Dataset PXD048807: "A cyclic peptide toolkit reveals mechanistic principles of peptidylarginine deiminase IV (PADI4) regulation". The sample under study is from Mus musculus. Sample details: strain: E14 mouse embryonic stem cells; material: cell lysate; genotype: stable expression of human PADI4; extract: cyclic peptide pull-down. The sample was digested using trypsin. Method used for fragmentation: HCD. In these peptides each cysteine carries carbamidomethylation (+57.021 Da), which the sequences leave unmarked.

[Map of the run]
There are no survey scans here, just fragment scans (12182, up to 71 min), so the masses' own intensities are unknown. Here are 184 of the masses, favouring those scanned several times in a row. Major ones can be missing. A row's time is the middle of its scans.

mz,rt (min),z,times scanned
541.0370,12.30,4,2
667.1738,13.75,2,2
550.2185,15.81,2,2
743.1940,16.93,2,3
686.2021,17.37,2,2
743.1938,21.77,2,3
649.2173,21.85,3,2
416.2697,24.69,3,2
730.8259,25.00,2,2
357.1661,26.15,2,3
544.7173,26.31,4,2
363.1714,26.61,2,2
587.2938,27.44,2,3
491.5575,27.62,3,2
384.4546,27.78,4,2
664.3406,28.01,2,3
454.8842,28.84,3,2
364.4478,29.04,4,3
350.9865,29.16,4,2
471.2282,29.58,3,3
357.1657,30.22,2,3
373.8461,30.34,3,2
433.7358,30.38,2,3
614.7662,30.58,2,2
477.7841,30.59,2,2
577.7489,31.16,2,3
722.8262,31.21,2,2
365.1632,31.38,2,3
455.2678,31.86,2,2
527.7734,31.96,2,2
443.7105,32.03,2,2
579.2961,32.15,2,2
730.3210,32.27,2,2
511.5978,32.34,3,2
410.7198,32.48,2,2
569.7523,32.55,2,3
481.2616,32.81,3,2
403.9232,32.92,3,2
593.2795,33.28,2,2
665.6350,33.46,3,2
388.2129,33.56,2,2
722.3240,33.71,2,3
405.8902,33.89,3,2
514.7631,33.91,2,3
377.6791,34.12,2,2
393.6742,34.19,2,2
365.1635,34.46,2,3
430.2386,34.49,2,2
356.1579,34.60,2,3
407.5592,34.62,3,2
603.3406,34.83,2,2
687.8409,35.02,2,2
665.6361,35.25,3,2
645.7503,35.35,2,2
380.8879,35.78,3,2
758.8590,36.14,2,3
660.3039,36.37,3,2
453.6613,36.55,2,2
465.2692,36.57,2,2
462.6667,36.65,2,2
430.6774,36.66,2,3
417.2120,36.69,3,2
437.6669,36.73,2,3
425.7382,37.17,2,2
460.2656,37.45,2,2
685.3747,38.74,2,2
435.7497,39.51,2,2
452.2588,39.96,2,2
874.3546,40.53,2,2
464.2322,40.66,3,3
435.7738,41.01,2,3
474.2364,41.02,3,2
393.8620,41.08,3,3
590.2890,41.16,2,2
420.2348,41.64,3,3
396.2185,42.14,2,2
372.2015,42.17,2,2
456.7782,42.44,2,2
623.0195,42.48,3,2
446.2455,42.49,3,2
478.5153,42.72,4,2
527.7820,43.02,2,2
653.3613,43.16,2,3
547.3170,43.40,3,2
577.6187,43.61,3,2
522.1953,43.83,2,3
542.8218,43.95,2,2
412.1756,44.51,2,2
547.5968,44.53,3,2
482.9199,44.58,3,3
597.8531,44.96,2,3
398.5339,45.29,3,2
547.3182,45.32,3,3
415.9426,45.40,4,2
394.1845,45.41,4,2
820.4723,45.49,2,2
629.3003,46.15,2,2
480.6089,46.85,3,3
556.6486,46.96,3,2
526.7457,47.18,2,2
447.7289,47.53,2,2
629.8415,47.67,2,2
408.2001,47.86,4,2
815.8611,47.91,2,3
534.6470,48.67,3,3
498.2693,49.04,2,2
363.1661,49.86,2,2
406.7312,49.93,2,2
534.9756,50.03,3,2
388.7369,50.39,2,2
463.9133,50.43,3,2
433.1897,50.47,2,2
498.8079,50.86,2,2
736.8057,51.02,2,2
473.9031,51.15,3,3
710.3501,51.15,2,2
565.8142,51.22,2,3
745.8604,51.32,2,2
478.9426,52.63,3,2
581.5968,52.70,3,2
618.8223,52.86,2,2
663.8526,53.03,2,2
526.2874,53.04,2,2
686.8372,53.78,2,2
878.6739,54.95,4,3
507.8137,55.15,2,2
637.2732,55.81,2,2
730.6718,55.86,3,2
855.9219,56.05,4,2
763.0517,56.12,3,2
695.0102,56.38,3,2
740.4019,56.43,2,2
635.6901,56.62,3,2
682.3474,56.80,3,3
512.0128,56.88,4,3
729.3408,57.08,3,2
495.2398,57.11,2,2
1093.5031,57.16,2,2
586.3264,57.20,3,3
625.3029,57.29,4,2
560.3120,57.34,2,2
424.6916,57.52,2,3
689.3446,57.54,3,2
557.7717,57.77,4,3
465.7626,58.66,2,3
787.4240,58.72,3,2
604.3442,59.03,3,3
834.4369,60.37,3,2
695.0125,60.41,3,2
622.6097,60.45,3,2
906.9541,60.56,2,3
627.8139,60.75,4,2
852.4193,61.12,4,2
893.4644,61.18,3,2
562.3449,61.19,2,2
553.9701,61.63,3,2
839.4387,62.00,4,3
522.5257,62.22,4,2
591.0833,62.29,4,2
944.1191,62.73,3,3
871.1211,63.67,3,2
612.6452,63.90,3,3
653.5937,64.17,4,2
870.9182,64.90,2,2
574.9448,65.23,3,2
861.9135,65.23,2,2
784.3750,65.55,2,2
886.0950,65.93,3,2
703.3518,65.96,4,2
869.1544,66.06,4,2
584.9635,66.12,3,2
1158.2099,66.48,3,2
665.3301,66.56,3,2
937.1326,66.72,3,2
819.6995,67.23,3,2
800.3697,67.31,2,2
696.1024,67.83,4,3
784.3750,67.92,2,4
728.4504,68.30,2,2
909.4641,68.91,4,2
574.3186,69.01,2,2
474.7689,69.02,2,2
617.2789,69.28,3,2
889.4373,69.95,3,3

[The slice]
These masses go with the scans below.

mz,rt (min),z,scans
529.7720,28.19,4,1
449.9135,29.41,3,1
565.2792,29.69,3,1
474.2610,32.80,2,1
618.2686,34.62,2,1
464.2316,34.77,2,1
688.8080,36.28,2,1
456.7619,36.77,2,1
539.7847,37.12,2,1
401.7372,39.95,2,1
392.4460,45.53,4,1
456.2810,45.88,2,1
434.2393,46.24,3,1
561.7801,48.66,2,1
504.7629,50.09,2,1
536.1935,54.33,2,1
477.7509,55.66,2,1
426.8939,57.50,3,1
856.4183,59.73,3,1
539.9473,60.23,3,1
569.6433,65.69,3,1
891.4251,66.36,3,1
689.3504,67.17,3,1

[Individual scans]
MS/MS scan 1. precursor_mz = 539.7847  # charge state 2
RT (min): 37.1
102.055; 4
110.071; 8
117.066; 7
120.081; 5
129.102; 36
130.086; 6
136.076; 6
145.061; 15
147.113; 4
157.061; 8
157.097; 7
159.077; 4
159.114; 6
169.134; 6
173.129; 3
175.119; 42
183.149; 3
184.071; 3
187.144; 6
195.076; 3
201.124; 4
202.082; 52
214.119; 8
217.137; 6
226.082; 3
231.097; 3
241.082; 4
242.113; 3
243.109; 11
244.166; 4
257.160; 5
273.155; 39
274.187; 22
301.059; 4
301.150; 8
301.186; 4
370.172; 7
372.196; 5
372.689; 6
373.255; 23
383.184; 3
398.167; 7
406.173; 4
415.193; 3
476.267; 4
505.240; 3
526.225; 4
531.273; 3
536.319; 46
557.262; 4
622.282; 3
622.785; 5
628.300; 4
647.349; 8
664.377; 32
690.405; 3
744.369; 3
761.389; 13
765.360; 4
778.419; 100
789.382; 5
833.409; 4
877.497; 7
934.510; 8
Annotation:
175.119 → y1
274.187 → y2
373.255 → y3
536.319 → y4
664.377 → y5
778.419 → y6
934.510 → y8
145.061 → b2
202.082 → b3
301.150 → b4
415.193 → b5
257.160 → y2-NH3
647.349 → y5-NH3
761.389 → y6-NH3
184.071 → b3-H2O
398.167 → b5-NH3
526.225 → b6-NH3
117.066 → a2
273.155 → a4
531.273 → prec-NH3++
129.102 → int GV-CO
157.097 → int GV
214.119 → int VN
243.109 → int NQ
406.173 → int NQY
505.240 → int VNQY
136.076 → Y immonium
Suggested sequence: SGGVNQYVVR
Certainty: almost certain

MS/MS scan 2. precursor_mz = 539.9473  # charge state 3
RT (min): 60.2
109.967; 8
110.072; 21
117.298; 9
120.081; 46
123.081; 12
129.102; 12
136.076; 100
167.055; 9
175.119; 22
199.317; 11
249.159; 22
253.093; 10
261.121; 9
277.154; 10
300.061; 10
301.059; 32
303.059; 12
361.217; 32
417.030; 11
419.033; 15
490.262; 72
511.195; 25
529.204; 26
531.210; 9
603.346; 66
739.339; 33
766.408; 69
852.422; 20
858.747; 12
Annotation:
175.119 → y1
361.217 → y3
490.262 → y4
603.346 → y5
766.408 → y6
529.204 → b4
739.339 → b6
852.422 → b7
511.195 → b4-H2O
249.159 → int IY-CO
253.093 → int HD
277.154 → int IY
110.072 → H immonium
120.081 → F immonium
136.076 → Y immonium
Suggested sequence: EFHDPLIYIESVR
Certainty: almost certain

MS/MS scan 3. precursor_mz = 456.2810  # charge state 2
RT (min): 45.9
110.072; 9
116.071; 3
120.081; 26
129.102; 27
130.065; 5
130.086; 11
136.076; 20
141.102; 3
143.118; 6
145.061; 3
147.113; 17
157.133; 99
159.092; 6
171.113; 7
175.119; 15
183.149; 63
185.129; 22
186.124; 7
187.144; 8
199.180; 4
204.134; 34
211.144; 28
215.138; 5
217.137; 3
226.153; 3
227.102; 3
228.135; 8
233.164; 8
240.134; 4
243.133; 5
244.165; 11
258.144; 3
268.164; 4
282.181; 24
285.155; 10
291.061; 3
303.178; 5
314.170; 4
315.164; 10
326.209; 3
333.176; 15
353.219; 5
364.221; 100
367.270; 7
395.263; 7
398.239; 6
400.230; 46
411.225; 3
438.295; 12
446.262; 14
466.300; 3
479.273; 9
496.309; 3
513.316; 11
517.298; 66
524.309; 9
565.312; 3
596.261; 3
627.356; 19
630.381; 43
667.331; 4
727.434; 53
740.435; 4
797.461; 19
Annotation:
147.113 → y1
204.134 → y2
333.176 → y3
446.262 → y4
517.298 → y5
630.381 → y6
727.434 → y7
364.221 → y7++
185.129 → b2
282.181 → b3
395.263 → b4
466.300 → b5
129.102 → y1-H2O
130.086 → y1-NH3
186.124 → y2-H2O
315.164 → y3-H2O
157.133 → a2
367.270 → a4
183.149 → int IP-CO
211.144 → int IP
215.138 → int LE-CO
243.133 → int LE
314.170 → int ALE
524.309 → int PLALE
Suggested sequence: AIPLALEGK
Certainty: almost certain

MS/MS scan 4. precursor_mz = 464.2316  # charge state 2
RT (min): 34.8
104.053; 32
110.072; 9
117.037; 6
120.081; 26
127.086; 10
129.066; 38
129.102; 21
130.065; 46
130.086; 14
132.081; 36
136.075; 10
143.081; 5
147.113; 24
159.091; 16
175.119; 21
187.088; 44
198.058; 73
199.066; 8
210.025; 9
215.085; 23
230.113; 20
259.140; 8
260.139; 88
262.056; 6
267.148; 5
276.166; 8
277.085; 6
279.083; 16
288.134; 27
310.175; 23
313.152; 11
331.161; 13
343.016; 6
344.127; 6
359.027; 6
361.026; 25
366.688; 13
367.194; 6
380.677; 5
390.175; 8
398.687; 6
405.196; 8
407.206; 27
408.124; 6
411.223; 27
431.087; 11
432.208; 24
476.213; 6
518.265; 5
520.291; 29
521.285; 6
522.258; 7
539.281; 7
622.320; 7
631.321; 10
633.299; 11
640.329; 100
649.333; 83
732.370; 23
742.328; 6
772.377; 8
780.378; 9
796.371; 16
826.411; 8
Annotation:
147.113 → y1
310.175 → y2
411.223 → y3
539.281 → y4
640.329 → y5
826.411 → y6
288.134 → b2
129.102 → y1-H2O
130.086 → y1-NH3
522.258 → y4-NH3
622.320 → y5-H2O
405.196 → y6-NH3++
260.139 → a2
313.152 → int TQT-H2O
331.161 → int TQT
136.075 → Y immonium
159.091 → W immonium
Suggested sequence: TWTQTYK
Certainty: almost certain
Probably mixed in: MM[+15.9949]EIMTR (2+, m/z 464.21): y1 175.119, y2 276.166, b2 279.083, y3 407.206, b3 408.124, y4 520.291, y5 649.333, y6 796.371

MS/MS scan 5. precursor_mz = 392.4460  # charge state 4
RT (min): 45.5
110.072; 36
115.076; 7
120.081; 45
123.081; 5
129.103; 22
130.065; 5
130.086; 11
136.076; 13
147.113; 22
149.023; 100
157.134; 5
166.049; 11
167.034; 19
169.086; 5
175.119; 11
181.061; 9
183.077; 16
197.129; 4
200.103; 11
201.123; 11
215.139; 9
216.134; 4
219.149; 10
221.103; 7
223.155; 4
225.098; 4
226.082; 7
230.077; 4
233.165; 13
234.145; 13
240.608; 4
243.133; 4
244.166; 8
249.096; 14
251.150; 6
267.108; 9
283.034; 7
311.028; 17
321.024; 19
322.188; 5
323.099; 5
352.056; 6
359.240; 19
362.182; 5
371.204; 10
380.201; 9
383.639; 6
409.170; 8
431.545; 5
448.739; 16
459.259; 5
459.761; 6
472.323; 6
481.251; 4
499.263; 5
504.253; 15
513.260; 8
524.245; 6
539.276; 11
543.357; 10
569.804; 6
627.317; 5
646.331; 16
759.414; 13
Annotation:
147.113 → y1
234.145 → y2
371.204 → y3
499.263 → y4
646.331 → y5
759.414 → y6
448.739 → y7++
513.260 → y8++
569.804 → y9++
380.201 → y9+++
627.317 → y10++
200.103 → b2
129.103 → y1-H2O
130.086 → y1-NH3
216.134 → y2-H2O
481.251 → y4-H2O
504.253 → y8-H2O++
183.077 → b2-NH3
524.245 → b5-H2O
110.072 → H immonium
120.081 → F immonium
Suggested sequence: AQNDIEHLFQHSK
Certainty: almost certain

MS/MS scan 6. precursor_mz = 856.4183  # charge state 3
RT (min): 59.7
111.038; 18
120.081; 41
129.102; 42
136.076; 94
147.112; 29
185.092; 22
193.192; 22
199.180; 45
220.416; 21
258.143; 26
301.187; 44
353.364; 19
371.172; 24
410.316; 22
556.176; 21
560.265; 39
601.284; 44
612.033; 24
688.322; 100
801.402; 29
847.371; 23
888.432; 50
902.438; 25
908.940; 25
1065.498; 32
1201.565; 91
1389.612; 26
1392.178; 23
Annotation:
147.112 → y1
301.187 → y3
560.265 → y6
801.402 → y9
888.432 → y10
1201.565 → y13
601.284 → y13++
688.322 → b6
902.438 → b8
1065.498 → b9
129.102 → y1-H2O
185.092 → int SP
258.143 → int SLG
371.172 → int PCL
136.076 → Y immonium
Suggested sequence: IGM[+15.9949]PCLTLYLTSPSESLGAGSDGPK
Certainty: highly likely

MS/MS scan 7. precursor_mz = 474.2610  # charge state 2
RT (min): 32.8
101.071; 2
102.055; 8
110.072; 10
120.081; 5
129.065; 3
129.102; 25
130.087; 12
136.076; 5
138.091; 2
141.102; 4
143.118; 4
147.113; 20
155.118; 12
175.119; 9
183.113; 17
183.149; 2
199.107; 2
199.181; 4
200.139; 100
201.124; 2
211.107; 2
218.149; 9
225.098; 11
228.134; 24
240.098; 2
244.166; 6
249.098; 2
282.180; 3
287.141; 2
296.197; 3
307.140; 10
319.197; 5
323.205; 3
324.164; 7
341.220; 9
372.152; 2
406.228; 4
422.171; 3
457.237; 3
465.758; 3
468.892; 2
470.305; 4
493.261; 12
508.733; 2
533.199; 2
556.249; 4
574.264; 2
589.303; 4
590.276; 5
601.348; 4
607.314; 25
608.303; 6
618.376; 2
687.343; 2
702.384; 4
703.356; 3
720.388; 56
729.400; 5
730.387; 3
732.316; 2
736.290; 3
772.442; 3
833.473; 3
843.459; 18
Annotation:
147.113 → y1
218.149 → y2
319.197 → y3
406.228 → y4
493.261 → y5
720.388 → y7
833.473 → y8
228.134 → b2
341.220 → b3
129.102 → y1-H2O
130.087 → y1-NH3
201.124 → y2-NH3
590.276 → y6-NH3
702.384 → y7-H2O
703.356 → y7-NH3
211.107 → b2-NH3
323.205 → b3-H2O
200.139 → a2
Suggested sequence: NLLNSSTAK
Certainty: almost certain

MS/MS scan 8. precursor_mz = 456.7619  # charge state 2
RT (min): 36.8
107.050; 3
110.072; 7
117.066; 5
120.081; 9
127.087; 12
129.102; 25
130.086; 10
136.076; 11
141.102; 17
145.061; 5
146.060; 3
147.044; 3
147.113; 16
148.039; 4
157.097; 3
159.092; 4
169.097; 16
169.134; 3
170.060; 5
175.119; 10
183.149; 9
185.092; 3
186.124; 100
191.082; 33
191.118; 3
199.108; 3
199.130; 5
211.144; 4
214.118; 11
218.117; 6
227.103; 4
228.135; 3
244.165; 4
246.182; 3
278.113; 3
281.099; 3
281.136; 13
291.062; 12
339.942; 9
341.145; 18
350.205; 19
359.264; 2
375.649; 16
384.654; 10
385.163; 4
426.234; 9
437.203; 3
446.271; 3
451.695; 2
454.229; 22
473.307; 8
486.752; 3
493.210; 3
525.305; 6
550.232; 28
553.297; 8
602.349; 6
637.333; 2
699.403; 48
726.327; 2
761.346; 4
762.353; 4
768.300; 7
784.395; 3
Annotation:
147.113 → y1
246.182 → y2
359.264 → y3
473.307 → y4
602.349 → y5
699.403 → y6
350.205 → y6++
214.118 → b2
129.102 → y1-H2O
130.086 → y1-NH3
186.124 → a2
341.145 → int PEN
454.229 → int PENL
553.297 → int PENLV
Suggested sequence: NVPENLVK
Certainty: almost certain

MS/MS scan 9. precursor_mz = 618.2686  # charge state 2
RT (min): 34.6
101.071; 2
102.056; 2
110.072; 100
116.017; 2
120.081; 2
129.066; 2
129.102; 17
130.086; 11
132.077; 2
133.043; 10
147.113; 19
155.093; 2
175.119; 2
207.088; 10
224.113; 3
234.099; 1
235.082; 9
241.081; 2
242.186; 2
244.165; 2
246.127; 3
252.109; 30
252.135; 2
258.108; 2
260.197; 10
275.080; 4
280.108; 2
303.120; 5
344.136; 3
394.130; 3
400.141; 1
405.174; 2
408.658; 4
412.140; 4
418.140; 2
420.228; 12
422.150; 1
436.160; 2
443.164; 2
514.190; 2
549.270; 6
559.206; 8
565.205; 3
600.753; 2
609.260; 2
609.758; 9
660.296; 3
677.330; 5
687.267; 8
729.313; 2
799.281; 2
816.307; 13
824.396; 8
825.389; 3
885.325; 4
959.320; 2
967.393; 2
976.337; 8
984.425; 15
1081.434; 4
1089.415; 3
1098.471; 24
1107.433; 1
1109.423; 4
Annotation:
147.113 → y1
260.197 → y2
420.228 → y3
549.270 → y4
677.330 → y5
824.396 → y6
984.425 → y7
1098.471 → y8
252.109 → b2
412.140 → b3
559.206 → b4
280.108 → b4++
687.267 → b5
344.136 → b5++
816.307 → b6
408.658 → b6++
976.337 → b7
1089.415 → b8
129.102 → y1-H2O
130.086 → y1-NH3
242.186 → y2-H2O
660.296 → y5-NH3
967.393 → y7-NH3
1081.434 → y8-NH3
234.099 → b2-H2O
235.082 → b2-NH3
394.130 → b3-H2O
799.281 → b6-NH3
400.141 → b6-NH3++
959.320 → b7-NH3
224.113 → a2
609.260 → prec-H2O++
609.758 → prec-NH3++
258.108 → int QE
275.080 → int NC
405.174 → int FQE
418.140 → int QEC
422.150 → int NCF
565.205 → int CFQE
101.071 → Q immonium
102.056 → E immonium
110.072 → H immonium
120.081 → F immonium
133.043 → C(cam) immonium
Suggested sequence: HNCFQECLK
Certainty: almost certain

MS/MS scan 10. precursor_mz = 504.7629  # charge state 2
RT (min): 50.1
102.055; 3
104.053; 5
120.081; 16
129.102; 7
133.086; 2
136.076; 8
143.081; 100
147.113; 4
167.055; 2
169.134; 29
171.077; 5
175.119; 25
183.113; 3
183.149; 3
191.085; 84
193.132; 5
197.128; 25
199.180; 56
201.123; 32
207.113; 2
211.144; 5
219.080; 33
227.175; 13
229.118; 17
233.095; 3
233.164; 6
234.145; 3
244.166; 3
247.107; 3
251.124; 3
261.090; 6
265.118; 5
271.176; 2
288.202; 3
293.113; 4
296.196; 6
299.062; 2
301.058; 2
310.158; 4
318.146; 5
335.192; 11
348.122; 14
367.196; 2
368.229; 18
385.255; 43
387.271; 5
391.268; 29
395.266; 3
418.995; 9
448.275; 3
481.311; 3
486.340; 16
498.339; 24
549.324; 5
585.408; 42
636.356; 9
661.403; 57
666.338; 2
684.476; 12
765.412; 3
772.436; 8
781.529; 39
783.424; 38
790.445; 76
Annotation:
175.119 → y1
288.202 → y2
385.255 → y3
498.339 → y4
661.403 → y5
790.445 → y6
219.080 → b2
348.122 → b3
271.176 → y2-NH3
368.229 → y3-NH3
481.311 → y4-NH3
772.436 → y6-H2O
191.085 → a2
102.055 → E immonium
104.053 → M immonium
136.076 → Y immonium
Suggested sequence: SMEYLPLR
Certainty: almost certain

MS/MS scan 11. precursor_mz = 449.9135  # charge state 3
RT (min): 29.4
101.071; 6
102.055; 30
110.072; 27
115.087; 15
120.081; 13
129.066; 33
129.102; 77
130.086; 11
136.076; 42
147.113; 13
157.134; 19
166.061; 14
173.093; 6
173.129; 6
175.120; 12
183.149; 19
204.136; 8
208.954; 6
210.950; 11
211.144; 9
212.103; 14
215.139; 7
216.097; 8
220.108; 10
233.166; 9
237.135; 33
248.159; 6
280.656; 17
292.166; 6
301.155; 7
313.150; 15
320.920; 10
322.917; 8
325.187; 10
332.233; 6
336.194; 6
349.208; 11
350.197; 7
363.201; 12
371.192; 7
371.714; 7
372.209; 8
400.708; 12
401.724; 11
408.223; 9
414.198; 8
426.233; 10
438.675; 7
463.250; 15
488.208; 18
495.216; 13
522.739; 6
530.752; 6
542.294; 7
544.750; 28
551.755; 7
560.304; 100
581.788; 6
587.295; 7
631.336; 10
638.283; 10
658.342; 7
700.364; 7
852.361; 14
Annotation:
147.113 → y1
248.159 → y2
349.208 → y3
463.250 → y4
560.304 → y5
280.656 → y5++
631.336 → y6
292.166 → b2
129.102 → y1-H2O
130.086 → y1-NH3
542.294 → y5-H2O
700.364 → b6-NH3
350.197 → b6-H2O++
313.150 → int PNT
325.187 → int PLN
414.198 → int PNTT
426.233 → int PLNT
136.076 → Y immonium
Suggested sequence: YKPLNTAPNTTK
Certainty: almost certain

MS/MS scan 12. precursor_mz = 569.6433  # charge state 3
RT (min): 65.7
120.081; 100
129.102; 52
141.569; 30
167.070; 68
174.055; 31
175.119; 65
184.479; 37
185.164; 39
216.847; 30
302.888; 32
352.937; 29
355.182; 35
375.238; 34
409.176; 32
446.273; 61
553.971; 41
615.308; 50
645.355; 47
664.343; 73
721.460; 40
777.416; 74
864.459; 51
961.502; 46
Annotation:
175.119 → y1
375.238 → y3
446.273 → y4
664.343 → y5
777.416 → y6
864.459 → y7
961.502 → y8
615.308 → b5-H2O
120.081 → F immonium
Suggested sequence: ELKDFLPSLW[+31.9898]ASIR
Certainty: highly likely

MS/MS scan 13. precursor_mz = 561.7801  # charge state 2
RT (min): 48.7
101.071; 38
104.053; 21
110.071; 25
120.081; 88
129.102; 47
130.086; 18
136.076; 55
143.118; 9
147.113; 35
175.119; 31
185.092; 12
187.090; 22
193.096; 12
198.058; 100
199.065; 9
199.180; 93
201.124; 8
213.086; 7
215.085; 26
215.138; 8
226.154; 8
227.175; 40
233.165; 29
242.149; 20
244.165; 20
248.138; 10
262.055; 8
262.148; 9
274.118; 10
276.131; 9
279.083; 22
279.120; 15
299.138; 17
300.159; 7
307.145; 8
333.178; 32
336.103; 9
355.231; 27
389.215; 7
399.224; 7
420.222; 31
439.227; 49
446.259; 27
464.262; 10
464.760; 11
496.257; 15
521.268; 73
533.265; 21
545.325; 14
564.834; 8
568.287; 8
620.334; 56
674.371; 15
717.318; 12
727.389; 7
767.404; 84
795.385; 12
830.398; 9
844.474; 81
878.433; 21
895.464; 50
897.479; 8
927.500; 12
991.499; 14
Annotation:
147.113 → y1
333.178 → y3
446.259 → y4
545.325 → y5
674.371 → y6
844.474 → y8
991.499 → y9
496.257 → y9++
279.083 → b2
336.103 → b3
129.102 → y1-H2O
130.086 → y1-NH3
464.262 → y9-CH4SO++
215.085 → b2-CH4SO
104.053 → M immonium
464.760 → y9-CH4SO++ isotope
Suggested sequence: MM[+15.9949]GLEVLGEK
Certainty: almost certain
Probably mixed in: LLQFVTGTSR (2+, m/z 561.32): y1 175.119, b2 227.175, y2 262.148, b3 355.231, y5 521.268, y6 620.334, y7 767.404, y8 895.464

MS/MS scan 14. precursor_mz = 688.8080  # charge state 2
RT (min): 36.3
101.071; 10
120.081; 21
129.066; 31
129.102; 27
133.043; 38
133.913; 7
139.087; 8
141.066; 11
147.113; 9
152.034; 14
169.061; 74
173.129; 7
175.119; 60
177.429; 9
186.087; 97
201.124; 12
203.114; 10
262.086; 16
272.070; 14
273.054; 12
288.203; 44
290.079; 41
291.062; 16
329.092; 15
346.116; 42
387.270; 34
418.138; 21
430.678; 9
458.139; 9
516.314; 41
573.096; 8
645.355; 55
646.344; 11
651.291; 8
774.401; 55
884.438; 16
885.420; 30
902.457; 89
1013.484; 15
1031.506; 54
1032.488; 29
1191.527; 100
Annotation:
175.119 → y1
288.203 → y2
387.270 → y3
516.314 → y4
645.355 → y5
774.401 → y6
902.457 → y7
1031.506 → y8
1191.527 → y9
186.087 → b2
346.116 → b3
884.438 → y7-H2O
1013.484 → y8-H2O
651.291 → y10-H2O++
169.061 → b2-NH3
329.092 → b3-NH3
458.139 → b4-NH3
262.086 → int CE-CO
272.070 → int CE-H2O
290.079 → int CE
418.138 → int QCE
101.071 → Q immonium
133.043 → C(cam) immonium
Suggested sequence: GQCEQEEEVLR
Certainty: almost certain

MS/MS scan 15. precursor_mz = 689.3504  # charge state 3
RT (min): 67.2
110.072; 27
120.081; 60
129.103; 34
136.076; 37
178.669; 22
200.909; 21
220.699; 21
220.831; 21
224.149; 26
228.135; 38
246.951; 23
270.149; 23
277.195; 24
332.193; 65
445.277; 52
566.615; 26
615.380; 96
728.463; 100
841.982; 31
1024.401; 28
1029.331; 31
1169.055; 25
Annotation:
332.193 → y3
445.277 → y4
615.380 → y6
728.463 → y7
1024.401 → b8
129.103 → y1-H2O
228.135 → int QV
110.072 → H immonium
120.081 → F immonium
136.076 → Y immonium
Suggested sequence: YEHFSSCLSQVLGLLNAK
Certainty: highly likely

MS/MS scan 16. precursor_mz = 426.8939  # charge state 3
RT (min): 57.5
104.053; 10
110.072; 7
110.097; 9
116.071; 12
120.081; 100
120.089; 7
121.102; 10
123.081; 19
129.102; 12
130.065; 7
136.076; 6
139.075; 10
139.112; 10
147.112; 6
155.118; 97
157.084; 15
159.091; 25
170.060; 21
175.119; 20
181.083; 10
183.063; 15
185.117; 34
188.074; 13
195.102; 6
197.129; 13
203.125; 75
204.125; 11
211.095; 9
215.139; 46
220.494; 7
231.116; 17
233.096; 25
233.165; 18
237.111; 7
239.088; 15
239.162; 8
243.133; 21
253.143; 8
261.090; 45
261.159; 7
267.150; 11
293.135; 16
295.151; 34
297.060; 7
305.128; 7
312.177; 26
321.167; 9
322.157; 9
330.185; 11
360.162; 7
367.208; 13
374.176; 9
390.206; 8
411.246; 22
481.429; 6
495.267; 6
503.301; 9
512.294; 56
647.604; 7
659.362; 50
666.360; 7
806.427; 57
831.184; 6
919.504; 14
Annotation:
175.119 → y1
312.177 → y2
411.246 → y3
512.294 → y4
659.362 → y5
330.185 → y5++
806.427 → y6
231.116 → b2
360.162 → b3
295.151 → y2-NH3
495.267 → y4-NH3
215.139 → int EL-CO
233.096 → int ME-CO
233.165 → int LF-CO
243.133 → int EL
261.090 → int ME
261.159 → int LF
374.176 → int MEL
104.053 → M immonium
110.072 → H immonium
120.081 → F immonium
Suggested sequence: VMELFFTVHR
Certainty: almost certain

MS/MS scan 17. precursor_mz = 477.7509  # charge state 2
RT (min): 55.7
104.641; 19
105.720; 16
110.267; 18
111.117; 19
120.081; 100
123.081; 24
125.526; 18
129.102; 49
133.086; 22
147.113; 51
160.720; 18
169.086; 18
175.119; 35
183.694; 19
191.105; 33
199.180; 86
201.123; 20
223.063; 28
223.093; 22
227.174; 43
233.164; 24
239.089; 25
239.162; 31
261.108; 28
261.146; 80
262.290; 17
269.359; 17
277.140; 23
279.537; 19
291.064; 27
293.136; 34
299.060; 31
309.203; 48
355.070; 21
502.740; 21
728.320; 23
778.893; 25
Annotation: nothing assigned
Suggested sequence: unassigned

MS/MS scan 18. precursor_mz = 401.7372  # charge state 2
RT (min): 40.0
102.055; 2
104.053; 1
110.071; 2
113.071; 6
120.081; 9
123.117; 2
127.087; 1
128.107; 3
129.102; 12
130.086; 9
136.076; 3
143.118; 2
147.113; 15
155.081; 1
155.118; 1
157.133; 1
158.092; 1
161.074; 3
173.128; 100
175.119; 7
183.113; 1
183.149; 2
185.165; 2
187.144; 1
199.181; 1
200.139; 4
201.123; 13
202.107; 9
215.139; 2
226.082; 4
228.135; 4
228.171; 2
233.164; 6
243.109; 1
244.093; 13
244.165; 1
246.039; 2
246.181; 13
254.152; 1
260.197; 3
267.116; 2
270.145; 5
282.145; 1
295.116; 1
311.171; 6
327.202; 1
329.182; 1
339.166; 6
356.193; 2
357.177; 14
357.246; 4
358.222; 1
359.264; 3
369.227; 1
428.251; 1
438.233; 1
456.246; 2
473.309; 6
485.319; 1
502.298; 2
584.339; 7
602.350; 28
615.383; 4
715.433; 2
Annotation:
147.113 → y1
246.181 → y2
359.264 → y3
473.309 → y4
602.350 → y5
715.433 → y6
358.222 → y6++
201.123 → b2
129.102 → y1-H2O
130.086 → y1-NH3
228.171 → y2-H2O
584.339 → y5-H2O
183.113 → b2-H2O
173.128 → a2
200.139 → int NI-CO
226.082 → int EN-H2O
228.135 → int NI
244.093 → int EN
327.202 → int NIV
339.166 → int LEN-H2O
357.177 → int LEN
456.246 → int ENIV
102.055 → E immonium
Suggested sequence: SLENIVK
Certainty: almost certain

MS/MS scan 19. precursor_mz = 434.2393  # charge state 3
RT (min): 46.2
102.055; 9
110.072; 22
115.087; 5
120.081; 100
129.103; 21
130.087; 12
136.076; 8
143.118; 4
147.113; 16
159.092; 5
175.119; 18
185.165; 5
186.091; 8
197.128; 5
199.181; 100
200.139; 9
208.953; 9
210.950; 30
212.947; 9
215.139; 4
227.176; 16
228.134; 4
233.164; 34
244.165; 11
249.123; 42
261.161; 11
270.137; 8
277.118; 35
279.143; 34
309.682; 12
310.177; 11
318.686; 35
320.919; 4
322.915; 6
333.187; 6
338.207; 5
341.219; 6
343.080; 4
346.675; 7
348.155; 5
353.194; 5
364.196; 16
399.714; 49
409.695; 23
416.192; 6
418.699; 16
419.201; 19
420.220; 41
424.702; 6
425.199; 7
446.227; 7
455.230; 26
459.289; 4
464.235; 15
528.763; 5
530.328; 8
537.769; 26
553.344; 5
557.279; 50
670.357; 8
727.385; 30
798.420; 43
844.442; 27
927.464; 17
Annotation:
175.119 → y1
333.187 → y3
420.220 → y4
557.279 → y5
279.143 → y5++
670.357 → y6
727.385 → y7
364.196 → y7++
798.420 → y8
399.714 → y8++
927.464 → y9
464.235 → y9++
537.769 → y10++
227.176 → b2
270.137 → y5-H2O++
455.230 → y9-H2O++
528.763 → y10-H2O++
199.181 → a2
233.164 → int LF-CO
249.123 → int FE-CO
261.161 → int LF
277.118 → int FE
348.155 → int FEA
102.055 → E immonium
110.072 → H immonium
120.081 → F immonium
Suggested sequence: LLFEAGLHSSAR
Certainty: almost certain

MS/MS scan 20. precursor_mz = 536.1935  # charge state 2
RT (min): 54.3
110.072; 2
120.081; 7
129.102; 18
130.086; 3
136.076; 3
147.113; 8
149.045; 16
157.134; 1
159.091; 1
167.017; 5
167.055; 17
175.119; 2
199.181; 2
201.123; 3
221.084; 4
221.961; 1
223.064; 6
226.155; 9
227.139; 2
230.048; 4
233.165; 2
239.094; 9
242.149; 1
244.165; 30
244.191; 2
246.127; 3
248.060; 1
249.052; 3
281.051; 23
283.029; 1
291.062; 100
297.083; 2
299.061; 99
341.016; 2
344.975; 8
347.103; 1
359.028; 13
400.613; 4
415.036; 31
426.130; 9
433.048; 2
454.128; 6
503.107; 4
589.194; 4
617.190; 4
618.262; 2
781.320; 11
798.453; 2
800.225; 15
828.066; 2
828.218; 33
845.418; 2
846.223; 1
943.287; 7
Annotation: nothing assigned
Suggested sequence: not identified

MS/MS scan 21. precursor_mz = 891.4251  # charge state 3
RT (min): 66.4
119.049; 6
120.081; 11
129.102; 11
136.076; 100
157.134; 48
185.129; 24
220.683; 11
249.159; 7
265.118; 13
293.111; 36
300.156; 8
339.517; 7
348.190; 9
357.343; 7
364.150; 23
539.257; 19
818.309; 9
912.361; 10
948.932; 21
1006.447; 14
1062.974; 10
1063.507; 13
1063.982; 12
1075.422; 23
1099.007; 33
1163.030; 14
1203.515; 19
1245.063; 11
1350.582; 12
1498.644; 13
Annotation:
539.257 → y4
912.361 → y7
1075.422 → y8
1203.515 → y9
1350.582 → y10
948.932 → y15++
1006.447 → y16++
1062.974 → y17++
1163.030 → y19++
185.129 → b2
348.190 → b3
157.134 → a2
265.118 → int YE-CO
293.111 → int YE
364.150 → int YEA
120.081 → F immonium
136.076 → Y immonium
Suggested sequence: ALYEALDLQSAFFKYEEDSYNR
Certainty: highly likely

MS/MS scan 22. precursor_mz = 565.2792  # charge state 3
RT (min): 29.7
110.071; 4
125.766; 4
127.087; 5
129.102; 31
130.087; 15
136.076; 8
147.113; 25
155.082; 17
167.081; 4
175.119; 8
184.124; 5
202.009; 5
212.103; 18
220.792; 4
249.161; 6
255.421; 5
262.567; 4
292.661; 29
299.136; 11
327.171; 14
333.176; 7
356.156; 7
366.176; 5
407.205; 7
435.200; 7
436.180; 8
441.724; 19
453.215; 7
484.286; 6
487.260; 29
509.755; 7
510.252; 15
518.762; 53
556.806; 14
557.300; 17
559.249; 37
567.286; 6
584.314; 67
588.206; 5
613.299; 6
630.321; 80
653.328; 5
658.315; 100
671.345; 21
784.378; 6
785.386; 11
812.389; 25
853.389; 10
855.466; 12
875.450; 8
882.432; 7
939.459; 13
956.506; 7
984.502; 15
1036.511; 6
Annotation:
175.119 → y1
487.260 → y4
584.314 → y5
292.661 → y5++
671.345 → y6
785.386 → y7
882.432 → y8
441.724 → y8++
939.459 → y9
1036.511 → y10
518.762 → y10++
559.249 → b5
658.315 → b6
812.389 → b8
567.286 → y5-NH3
653.328 → y6-H2O
327.171 → y6-H2O++
509.755 → y10-H2O++
510.252 → y10-NH3++
630.321 → a6
127.087 → int PG-CO
155.082 → int PG
212.103 → int PN
299.136 → int PNS
356.156 → int GPNS
366.176 → int PGPN
Suggested sequence: REESGVPGPNSPPTNR
Certainty: almost certain

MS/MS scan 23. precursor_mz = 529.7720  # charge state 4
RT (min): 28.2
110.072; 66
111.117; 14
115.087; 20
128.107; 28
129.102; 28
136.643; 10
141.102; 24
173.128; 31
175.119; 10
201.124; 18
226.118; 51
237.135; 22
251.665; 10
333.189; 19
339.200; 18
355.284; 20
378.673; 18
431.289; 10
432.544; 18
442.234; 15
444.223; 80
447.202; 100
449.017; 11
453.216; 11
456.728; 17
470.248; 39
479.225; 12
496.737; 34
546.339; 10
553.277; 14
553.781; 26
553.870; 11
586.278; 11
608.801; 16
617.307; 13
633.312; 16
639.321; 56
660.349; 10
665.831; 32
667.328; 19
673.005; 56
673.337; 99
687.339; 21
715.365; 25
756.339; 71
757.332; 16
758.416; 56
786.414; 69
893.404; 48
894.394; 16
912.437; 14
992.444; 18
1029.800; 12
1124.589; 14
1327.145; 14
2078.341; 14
Annotation:
175.119 → y1
333.189 → y3
470.248 → y4
756.339 → y7
378.673 → y7++
893.404 → y8
447.202 → y8++
496.737 → y9++
553.277 → y10++
617.307 → y11++
665.831 → y12++
444.223 → y12+++
639.321 → y18+++
673.005 → y19+++
201.124 → b2
715.365 → b7
786.414 → b8
442.234 → b9++
453.216 → y4-NH3
608.801 → y11-NH3++
173.128 → a2
758.416 → a8
226.118 → int PQ
237.135 → int VH
339.200 → int PQI
110.072 → H immonium
673.337 → y19+++ isotope
Suggested sequence: VTSRPSSAPQIVHGNDHASR
Certainty: almost certain

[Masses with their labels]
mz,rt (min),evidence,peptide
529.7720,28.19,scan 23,VTSRPSSAPQIVHGNDHASR
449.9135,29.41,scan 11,YKPLNTAPNTTK
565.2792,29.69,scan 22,REESGVPGPNSPPTNR
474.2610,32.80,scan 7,NLLNSSTAK
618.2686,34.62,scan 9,HNCFQECLK
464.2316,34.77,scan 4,TWTQTYK
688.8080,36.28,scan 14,GQCEQEEEVLR
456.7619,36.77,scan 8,NVPENLVK
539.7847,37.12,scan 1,SGGVNQYVVR
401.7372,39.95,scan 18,SLENIVK
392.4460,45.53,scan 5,AQNDIEHLFQHSK
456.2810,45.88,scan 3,AIPLALEGK
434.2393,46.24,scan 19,LLFEAGLHSSAR
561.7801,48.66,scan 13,MM[+15.9949]GLEVLGEK
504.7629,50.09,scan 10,SMEYLPLR
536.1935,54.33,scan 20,unlabelled
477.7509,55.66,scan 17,unlabelled
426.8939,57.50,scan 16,VMELFFTVHR
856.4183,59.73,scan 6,IGM[+15.9949]PCLTLYLTSPSESLGAGSDGPK
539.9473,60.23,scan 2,EFHDPLIYIESVR
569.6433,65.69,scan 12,ELKDFLPSLW[+31.9898]ASIR
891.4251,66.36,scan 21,ALYEALDLQSAFFKYEEDSYNR
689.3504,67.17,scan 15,YEHFSSCLSQVLGLLNAK